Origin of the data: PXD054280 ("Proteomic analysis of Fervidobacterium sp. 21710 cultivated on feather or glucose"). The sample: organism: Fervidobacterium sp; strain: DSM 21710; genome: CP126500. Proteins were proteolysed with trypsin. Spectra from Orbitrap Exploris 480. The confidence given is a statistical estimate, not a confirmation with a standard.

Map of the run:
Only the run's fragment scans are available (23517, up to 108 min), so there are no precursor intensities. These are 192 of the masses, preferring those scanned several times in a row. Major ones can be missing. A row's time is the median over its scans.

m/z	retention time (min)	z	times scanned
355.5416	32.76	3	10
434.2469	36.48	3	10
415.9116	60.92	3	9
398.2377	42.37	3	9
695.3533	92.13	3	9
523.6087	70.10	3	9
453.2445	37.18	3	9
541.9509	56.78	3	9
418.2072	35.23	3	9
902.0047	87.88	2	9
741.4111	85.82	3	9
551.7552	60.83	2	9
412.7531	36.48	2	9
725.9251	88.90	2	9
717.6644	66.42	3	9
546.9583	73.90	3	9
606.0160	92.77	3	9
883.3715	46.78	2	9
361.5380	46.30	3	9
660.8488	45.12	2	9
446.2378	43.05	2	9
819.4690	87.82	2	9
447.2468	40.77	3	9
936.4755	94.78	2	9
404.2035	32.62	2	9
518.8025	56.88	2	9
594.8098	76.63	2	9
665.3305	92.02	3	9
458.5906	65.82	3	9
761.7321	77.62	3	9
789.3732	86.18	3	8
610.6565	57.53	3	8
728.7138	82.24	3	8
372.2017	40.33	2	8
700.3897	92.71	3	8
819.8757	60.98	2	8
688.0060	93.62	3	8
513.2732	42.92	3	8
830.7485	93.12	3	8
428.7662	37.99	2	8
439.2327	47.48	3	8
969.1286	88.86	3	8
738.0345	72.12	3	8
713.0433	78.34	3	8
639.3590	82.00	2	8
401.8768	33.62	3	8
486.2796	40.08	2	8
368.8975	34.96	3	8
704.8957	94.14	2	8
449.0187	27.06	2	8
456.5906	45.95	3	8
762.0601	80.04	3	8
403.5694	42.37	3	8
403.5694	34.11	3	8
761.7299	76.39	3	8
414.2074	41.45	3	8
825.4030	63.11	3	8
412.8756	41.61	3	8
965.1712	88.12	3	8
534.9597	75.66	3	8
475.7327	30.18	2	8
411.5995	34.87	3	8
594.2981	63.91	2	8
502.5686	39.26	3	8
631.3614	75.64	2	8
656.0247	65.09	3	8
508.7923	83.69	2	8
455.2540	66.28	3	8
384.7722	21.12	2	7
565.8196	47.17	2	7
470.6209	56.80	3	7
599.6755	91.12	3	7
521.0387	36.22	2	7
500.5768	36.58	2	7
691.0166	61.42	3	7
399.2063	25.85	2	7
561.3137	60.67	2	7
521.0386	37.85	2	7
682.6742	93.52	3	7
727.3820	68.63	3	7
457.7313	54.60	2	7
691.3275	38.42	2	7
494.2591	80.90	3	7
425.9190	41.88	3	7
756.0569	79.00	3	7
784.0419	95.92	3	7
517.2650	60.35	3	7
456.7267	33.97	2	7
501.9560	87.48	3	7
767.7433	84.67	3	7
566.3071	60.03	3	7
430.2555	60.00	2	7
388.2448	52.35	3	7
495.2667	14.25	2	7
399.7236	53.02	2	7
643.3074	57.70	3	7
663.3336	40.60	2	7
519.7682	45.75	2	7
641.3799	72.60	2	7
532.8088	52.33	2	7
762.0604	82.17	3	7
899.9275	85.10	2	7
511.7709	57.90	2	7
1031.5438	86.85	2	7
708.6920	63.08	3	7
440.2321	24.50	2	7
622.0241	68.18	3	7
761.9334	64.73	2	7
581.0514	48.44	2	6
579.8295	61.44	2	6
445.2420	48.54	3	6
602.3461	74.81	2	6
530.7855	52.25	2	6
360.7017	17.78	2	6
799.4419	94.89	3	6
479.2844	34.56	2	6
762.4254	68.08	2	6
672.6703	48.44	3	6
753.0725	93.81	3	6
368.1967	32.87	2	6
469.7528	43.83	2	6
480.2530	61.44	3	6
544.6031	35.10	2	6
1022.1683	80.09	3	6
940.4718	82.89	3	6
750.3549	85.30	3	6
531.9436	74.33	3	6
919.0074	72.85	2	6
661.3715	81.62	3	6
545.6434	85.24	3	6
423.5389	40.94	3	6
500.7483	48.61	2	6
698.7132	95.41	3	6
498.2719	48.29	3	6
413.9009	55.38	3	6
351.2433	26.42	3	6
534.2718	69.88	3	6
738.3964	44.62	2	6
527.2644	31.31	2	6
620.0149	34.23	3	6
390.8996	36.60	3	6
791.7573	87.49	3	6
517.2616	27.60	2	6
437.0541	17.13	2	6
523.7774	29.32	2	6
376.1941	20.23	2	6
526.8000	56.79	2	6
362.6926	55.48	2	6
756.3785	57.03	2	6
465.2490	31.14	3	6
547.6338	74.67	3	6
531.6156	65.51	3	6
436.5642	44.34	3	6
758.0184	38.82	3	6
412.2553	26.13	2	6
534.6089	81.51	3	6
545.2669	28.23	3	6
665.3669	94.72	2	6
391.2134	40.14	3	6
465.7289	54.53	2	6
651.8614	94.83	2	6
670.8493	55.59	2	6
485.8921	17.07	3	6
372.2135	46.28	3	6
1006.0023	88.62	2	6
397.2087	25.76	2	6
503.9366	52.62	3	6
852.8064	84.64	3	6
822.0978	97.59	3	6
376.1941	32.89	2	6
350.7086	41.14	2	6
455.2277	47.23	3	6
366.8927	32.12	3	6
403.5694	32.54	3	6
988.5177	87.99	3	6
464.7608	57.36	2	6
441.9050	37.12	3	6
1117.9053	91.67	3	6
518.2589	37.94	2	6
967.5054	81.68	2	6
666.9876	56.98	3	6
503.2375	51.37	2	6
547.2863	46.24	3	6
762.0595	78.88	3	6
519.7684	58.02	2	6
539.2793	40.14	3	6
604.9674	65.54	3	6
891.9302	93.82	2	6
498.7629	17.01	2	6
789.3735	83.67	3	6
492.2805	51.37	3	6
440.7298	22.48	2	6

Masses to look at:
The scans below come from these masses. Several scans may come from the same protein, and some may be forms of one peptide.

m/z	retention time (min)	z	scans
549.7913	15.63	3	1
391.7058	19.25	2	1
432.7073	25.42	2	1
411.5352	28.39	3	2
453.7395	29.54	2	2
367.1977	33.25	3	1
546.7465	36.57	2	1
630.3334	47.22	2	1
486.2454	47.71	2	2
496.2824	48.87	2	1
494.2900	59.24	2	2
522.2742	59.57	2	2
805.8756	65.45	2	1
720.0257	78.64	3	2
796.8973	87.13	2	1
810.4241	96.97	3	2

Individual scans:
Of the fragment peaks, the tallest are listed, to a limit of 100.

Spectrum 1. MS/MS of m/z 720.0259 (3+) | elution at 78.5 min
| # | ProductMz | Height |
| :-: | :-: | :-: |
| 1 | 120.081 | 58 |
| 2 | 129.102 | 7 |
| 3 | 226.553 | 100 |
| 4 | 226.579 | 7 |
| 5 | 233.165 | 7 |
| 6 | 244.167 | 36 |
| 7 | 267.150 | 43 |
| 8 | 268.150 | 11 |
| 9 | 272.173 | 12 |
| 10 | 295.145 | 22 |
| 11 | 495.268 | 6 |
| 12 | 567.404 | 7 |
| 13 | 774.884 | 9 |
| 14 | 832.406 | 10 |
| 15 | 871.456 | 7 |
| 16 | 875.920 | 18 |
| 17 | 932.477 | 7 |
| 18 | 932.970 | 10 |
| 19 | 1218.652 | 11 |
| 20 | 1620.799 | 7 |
Call: FFLSDGSWYAIRPSGTEPK
Est. probability: 90%
Alternative assignments: none found
Protein: Phospho-sugar mutase (ENT72_07620, A0A7C4VWN3, Fervidobacterium pennivorans)
Fragment annotation: 120.081 = imm F | 129.102 = y1-H2O | 244.167 = y2 | 267.150 = a2 | 295.145 = b2 | 495.268 = b4 | 774.884 = y14++ | 832.406 = y15++ | 871.456 = y8 | 875.920 = y16++ | 932.477 = y17++ | 1218.652 = y11

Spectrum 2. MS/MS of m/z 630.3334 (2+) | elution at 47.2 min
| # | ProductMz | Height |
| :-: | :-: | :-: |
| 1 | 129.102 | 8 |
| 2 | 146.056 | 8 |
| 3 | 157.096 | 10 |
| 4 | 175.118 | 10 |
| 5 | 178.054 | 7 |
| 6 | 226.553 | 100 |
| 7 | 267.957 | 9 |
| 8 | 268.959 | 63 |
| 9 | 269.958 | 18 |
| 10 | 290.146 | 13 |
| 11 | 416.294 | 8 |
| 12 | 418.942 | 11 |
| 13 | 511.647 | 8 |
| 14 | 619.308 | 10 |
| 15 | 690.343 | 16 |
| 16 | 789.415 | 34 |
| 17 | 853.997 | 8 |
Call: VGSGGIVAITDDR
Est. probability: 99%
Alternative assignments: none found
Protein: NADH-quinone oxidoreductase subunit NuoF (ENT78_01475, A0A7V4KBM0, Fervidobacterium pennivorans)
Fragment annotation: 129.102 = a2 | 157.096 = b2 | 175.118 = y1 | 290.146 = y2 | 619.308 = y5 | 690.343 = y6 | 789.415 = y7

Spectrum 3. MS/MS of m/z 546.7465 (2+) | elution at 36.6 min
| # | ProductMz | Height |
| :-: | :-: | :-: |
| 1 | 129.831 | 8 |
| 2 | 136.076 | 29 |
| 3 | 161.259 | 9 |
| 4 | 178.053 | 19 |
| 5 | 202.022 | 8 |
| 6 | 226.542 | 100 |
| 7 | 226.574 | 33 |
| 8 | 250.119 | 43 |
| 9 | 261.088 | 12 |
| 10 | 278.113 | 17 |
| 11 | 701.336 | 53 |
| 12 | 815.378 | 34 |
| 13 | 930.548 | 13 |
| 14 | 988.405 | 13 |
Call: NYNPENWR
Est. probability: 75%
Alternative assignments: none found
Protein: ornithine decarboxylase (ENT78_11430, A0A7V4KFF0, Fervidobacterium pennivorans), if the peptide is right
Fragment annotation: 136.076 = imm Y | 250.119 = a2 | 261.088 = b2-NH3 | 278.113 = b2 | 701.336 = y5 | 815.378 = y6

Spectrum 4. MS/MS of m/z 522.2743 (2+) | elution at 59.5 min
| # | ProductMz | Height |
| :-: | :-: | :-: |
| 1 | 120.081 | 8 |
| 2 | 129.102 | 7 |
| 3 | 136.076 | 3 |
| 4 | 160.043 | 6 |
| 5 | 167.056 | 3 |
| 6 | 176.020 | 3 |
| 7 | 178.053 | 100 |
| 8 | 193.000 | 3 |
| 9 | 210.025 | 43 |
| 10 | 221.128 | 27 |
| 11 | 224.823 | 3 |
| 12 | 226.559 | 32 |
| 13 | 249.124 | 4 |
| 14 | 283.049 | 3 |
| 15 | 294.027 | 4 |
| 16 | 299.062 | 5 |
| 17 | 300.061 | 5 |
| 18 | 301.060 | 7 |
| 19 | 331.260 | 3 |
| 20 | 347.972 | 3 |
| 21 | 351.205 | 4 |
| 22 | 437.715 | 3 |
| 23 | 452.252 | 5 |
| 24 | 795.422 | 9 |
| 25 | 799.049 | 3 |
Call: TFETLTGFK
Est. probability: 65%
Alternative assignments: none found
Protein: Phospho-sugar mutase (ENT72_07620, A0A7C4VWN3, Fervidobacterium pennivorans), if the peptide is right
Fragment annotation: 120.081 = imm F | 129.102 = y1-H2O | 221.128 = a2 | 249.124 = b2 | 351.205 = y3 | 452.252 = y4 | 795.422 = y7

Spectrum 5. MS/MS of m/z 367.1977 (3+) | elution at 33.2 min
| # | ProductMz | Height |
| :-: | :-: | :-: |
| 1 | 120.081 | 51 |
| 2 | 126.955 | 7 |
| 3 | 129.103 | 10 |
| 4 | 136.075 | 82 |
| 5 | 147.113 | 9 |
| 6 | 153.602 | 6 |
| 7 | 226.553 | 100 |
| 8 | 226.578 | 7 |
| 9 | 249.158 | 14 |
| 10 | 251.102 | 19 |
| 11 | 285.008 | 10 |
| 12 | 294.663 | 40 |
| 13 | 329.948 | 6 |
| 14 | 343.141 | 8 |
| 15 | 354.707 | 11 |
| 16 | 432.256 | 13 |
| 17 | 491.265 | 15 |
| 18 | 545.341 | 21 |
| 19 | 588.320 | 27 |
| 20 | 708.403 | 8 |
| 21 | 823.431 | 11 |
Call: YIDYLERK
Est. probability: 99%
Alternative assignments: none found
Protein: Phospho-sugar mutase (ENT72_07620, A0A7C4VWN3, Fervidobacterium pennivorans)
Fragment annotation: 129.103 = y1-H2O | 136.075 = imm Y | 147.113 = y1 | 249.158 = a2 | 354.707 = y5++ | 432.256 = y3 | 545.341 = y4 | 708.403 = y5 | 823.431 = y6

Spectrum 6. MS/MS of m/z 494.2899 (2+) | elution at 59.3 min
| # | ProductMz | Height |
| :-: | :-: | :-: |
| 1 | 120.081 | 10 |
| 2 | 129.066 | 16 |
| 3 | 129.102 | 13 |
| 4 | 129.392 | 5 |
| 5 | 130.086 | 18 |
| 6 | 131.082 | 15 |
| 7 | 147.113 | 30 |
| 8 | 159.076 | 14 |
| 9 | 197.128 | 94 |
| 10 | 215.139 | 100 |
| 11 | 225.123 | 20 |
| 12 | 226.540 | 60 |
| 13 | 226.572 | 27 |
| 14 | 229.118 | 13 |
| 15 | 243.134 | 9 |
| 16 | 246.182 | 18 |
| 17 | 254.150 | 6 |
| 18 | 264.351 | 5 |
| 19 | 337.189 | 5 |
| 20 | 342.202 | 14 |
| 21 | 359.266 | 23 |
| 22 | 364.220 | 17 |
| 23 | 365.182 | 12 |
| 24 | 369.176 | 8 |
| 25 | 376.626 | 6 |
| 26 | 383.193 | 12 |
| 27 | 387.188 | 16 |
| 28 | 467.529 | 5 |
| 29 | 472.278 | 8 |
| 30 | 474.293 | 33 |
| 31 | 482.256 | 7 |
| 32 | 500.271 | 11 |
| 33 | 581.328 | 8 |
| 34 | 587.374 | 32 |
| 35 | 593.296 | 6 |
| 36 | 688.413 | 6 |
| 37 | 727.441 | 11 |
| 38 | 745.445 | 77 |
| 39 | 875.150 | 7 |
Call: EIGTLDLVK
Est. probability: 99%
Alternative assignments: none found
Protein: Phospho-sugar mutase (ENT72_07620, A0A7C4VWN3, Fervidobacterium pennivorans)
Fragment annotation: 129.102 = y1-H2O | 130.086 = y1-NH3 | 131.082 = int GT-CO | 147.113 = y1 | 159.076 = int GT | 215.139 = a2 | 225.123 = b2-H2O | 229.118 = int LD | 243.134 = b2 | 246.182 = y2 | 342.202 = int LDL | 359.266 = y3 | 364.220 = y7-H2O++ | 383.193 = b4-H2O | 387.188 = int GTLD | 474.293 = y4 | 587.374 = y5 | 727.441 = y7-H2O | 745.445 = y7

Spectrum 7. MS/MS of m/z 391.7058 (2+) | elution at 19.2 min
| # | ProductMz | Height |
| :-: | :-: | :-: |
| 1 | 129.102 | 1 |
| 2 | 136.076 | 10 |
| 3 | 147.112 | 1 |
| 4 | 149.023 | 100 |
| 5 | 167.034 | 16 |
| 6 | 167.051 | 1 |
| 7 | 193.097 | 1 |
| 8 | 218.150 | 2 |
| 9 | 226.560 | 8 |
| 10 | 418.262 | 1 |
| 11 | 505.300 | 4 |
Call: GGYSSLAK
Est. probability: 90%
Alternative assignments: none found
Protein: NADH-quinone oxidoreductase subunit NuoF (ENT78_01475, A0A7V4KBM0, Fervidobacterium pennivorans)
Fragment annotation: 129.102 = y1-H2O | 136.076 = imm Y | 147.112 = y1 | 218.150 = y2 | 418.262 = y4 | 505.300 = y5

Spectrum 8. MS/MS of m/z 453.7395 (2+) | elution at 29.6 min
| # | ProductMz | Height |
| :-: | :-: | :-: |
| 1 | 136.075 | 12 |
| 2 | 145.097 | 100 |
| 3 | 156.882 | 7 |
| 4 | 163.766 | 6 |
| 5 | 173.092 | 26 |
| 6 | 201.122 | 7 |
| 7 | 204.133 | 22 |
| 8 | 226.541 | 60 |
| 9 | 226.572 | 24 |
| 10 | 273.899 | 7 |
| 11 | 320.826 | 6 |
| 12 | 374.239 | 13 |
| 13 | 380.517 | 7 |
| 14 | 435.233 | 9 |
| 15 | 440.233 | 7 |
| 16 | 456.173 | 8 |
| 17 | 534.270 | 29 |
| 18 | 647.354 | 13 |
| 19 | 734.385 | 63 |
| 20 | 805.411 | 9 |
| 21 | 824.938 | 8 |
Call: TASLC[Carbamidomethyl]GLGK
Est. probability: 99%
Alternative assignments: none found
Protein: NADH-quinone oxidoreductase subunit NuoF (ENT78_01475, A0A7V4KBM0, Fervidobacterium pennivorans)
Fragment annotation: 145.097 = a2 | 173.092 = b2 | 201.122 = int SL | 204.133 = y2 | 374.239 = y4 | 534.270 = y5 | 647.354 = y6 | 734.385 = y7

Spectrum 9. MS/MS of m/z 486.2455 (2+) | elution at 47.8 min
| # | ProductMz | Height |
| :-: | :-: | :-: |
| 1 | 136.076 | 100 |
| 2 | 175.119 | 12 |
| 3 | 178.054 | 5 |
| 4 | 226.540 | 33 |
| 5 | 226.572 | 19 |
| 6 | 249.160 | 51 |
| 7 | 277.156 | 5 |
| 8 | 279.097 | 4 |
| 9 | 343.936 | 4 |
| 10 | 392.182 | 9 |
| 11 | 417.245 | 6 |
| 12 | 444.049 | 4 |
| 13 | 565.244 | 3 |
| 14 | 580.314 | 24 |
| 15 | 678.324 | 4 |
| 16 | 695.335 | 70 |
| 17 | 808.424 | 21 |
Relative to scan 5, the neutral mass is about 128.09 Da lighter. Shifted by that mass: that scan's y4 to 417.245 (y3 here), y5 to 580.314 (y4 here), y6 to 695.335 (y5 here).
Call: YIDYLER
Est. probability: 99%
Alternative assignments: none found
Protein: Phospho-sugar mutase (ENT72_07620, A0A7C4VWN3, Fervidobacterium pennivorans)
Fragment annotation: 136.076 = imm Y | 175.119 = y1 | 249.160 = a2 | 277.156 = b2 | 279.097 = int DY | 392.182 = b3 | 417.245 = y3 | 580.314 = y4 | 695.335 = y5 | 808.424 = y6

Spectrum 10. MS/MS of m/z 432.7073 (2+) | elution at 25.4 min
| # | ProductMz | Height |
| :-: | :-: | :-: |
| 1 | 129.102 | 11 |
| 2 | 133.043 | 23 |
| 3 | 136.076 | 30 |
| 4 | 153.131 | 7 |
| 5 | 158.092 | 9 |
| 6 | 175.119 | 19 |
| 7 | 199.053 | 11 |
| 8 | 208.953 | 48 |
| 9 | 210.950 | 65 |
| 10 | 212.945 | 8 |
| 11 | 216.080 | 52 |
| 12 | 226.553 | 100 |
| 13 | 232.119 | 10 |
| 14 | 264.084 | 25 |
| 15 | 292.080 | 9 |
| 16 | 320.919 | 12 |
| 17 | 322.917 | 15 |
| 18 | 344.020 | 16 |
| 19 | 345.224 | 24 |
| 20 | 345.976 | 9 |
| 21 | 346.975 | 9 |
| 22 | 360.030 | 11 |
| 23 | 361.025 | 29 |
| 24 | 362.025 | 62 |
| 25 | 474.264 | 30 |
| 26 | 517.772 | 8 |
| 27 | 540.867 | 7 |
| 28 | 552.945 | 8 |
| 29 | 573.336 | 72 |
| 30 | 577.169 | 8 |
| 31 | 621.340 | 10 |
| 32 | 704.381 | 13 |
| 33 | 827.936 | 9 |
Call: C[Carbamidomethyl]MVEVAR
Est. probability: 99%
Alternative assignments: none found
Protein: NADH-quinone oxidoreductase subunit NuoF (ENT78_01475, A0A7V4KBM0, Fervidobacterium pennivorans)
Fragment annotation: 133.043 = a1 | 158.092 = y1-NH3 | 175.119 = y1 | 264.084 = a2 | 292.080 = b2 | 345.224 = y3 | 474.264 = y4 | 573.336 = y5 | 704.381 = y6

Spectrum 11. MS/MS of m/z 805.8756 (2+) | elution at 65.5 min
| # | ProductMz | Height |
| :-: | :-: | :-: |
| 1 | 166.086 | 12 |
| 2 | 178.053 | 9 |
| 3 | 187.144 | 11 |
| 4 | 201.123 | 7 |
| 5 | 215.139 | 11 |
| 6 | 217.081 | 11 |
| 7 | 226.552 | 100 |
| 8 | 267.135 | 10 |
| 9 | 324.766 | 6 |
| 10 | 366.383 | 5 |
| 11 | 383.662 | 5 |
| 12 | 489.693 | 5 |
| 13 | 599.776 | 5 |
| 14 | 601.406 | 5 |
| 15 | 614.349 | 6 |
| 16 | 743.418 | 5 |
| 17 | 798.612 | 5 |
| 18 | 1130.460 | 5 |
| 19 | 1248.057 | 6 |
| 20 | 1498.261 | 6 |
Call: ITVDGKEDEELDTF
Est. probability: 85%
Alternative assignments: none found
Protein: ornithine decarboxylase (ENT78_11430, A0A7V4KFF0, Fervidobacterium pennivorans)
Fragment annotation: 166.086 = y1 | 187.144 = a2 | 215.139 = b2 | 267.135 = y2 | 614.349 = b6

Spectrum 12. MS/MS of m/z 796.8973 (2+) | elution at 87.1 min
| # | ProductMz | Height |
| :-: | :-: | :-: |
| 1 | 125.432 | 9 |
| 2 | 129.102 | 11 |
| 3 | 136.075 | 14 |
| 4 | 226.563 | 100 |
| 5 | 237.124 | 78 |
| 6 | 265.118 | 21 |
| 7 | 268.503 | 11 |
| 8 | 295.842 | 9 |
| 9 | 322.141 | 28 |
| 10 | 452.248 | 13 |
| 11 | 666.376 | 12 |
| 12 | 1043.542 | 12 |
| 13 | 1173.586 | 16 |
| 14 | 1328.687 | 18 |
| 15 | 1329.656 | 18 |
Call: TYGVETFETLTGFK
Est. probability: 90%
Alternative assignments: none found
Protein: Phospho-sugar mutase (ENT72_07620, A0A7C4VWN3, Fervidobacterium pennivorans)
Fragment annotation: 129.102 = y1-H2O | 136.075 = imm Y | 237.124 = a2 | 265.118 = b2 | 322.141 = b3 | 452.248 = y4 | 666.376 = y6 | 1043.542 = y9 | 1328.687 = y12

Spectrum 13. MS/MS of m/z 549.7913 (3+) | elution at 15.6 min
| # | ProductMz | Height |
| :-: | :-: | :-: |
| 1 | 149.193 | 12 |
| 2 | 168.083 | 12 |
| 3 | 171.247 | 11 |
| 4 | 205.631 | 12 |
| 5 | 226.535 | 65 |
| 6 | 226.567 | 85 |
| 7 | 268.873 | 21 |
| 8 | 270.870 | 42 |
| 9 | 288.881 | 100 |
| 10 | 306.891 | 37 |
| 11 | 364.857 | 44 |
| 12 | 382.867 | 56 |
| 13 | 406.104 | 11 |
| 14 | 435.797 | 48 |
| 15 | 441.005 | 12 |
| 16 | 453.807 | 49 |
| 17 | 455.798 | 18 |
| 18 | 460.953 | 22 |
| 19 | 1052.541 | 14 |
Call: no reliable match

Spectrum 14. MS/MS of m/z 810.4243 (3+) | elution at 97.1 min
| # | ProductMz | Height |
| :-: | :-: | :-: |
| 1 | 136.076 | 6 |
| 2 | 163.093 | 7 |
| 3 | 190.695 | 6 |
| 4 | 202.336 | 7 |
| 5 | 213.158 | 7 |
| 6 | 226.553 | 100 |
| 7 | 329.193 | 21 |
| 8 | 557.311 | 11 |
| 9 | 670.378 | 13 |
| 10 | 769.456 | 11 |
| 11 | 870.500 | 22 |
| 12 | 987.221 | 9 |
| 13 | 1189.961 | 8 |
Call: VINEAVEEYLGDNITVIVEPGR
Est. probability: 90%
Alternative assignments: none found
Protein: ornithine decarboxylase (ENT78_11430, A0A7V4KFF0, Fervidobacterium pennivorans)
Fragment annotation: 136.076 = imm Y | 213.158 = b2 | 329.193 = y3 | 557.311 = y5 | 670.378 = y6 | 769.456 = y7 | 870.500 = y8

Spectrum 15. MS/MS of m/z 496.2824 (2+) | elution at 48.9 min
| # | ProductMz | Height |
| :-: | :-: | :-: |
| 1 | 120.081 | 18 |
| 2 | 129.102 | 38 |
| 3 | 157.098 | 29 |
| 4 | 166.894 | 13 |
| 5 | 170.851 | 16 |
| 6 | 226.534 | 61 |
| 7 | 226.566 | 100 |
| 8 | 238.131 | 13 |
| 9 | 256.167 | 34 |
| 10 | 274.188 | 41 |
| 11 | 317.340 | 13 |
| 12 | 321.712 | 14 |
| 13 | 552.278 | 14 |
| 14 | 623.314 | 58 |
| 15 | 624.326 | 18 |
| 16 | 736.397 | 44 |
Call: GVVIAYDVR
Est. probability: 99%
Alternative assignments: none found
Protein: Phospho-sugar mutase (ENT72_07620, A0A7C4VWN3, Fervidobacterium pennivorans)
Fragment annotation: 129.102 = a2 | 157.098 = b2 | 256.167 = b3 | 274.188 = y2 | 552.278 = y4 | 623.314 = y5 | 736.397 = y6

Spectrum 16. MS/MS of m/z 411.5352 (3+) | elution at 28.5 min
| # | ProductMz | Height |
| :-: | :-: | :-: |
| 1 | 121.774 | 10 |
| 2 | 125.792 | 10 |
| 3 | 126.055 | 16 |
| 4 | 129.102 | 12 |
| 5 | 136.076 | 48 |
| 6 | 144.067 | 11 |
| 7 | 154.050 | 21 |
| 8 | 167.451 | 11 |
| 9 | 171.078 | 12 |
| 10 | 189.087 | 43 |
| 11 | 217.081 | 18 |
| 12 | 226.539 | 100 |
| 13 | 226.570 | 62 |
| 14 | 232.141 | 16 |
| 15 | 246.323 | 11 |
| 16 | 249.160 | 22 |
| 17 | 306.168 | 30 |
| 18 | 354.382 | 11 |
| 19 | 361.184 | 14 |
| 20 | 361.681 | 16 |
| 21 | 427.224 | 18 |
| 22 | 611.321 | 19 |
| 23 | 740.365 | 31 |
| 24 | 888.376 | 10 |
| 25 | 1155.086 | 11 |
Call: SEYIEHIEGR
Est. probability: 99%
Alternative assignments: none found
Protein: NADH-quinone oxidoreductase subunit NuoF (ENT78_01475, A0A7V4KBM0, Fervidobacterium pennivorans)
Fragment annotation: 136.076 = imm Y | 189.087 = a2 | 217.081 = b2 | 232.141 = y2 | 306.168 = y5++ | 361.184 = y3 | 361.681 = y6-H2O++ | 427.224 = y7++ | 611.321 = y5 | 740.365 = y6

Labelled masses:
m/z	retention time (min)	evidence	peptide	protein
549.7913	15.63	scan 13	unknown	-
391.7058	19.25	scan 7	GGYSSLAK	NADH-quinone oxidoreductase subunit NuoF (A0A7V4KBM0)
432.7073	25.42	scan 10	C[Carbamidomethyl]MVEVAR	NADH-quinone oxidoreductase subunit NuoF (A0A7V4KBM0)
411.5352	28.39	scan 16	SEYIEHIEGR	NADH-quinone oxidoreductase subunit NuoF (A0A7V4KBM0)
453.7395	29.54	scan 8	TASLC[Carbamidomethyl]GLGK	NADH-quinone oxidoreductase subunit NuoF (A0A7V4KBM0)
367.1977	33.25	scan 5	YIDYLERK	Phospho-sugar mutase (A0A7C4VWN3)
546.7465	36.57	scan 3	NYNPENWR (uncertain)	ornithine decarboxylase (A0A7V4KFF0), if the peptide is right
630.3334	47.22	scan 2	VGSGGIVAITDDR	NADH-quinone oxidoreductase subunit NuoF (A0A7V4KBM0)
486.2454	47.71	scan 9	YIDYLER	Phospho-sugar mutase (A0A7C4VWN3)
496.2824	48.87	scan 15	GVVIAYDVR	Phospho-sugar mutase (A0A7C4VWN3)
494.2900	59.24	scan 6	EIGTLDLVK	Phospho-sugar mutase (A0A7C4VWN3)
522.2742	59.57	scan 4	TFETLTGFK (uncertain)	Phospho-sugar mutase (A0A7C4VWN3), if the peptide is right
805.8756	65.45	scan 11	ITVDGKEDEELDTF	ornithine decarboxylase (A0A7V4KFF0)
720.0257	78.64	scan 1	FFLSDGSWYAIRPSGTEPK	Phospho-sugar mutase (A0A7C4VWN3)
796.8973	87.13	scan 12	TYGVETFETLTGFK	Phospho-sugar mutase (A0A7C4VWN3)
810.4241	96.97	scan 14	VINEAVEEYLGDNITVIVEPGR	ornithine decarboxylase (A0A7V4KFF0)

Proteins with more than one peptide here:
- Scans 1, 5, 6, 9, 12 and 15: 6 peptides of Phospho-sugar mutase (ENT72_07620, A0A7C4VWN3, Fervidobacterium pennivorans). These scans cover residues 88-96, 366-379, 482-498 and 522-540 of its 573 residues. Scan 4 may belong here too.
- Scans 2, 7, 8, 10 and 16: 5 peptides of NADH-quinone oxidoreductase subunit NuoF (ENT78_01475, A0A7V4KBM0, Fervidobacterium pennivorans). These scans cover residues 166-173, 453-472, 525-533 and 548-557 of its 625 residues.
- Scans 11 and 14: 2 peptides of ornithine decarboxylase (ENT78_11430, A0A7V4KFF0, Fervidobacterium pennivorans). These scans cover residues 232-253 and 299-312 of its 394 residues. Scan 3 may belong here too.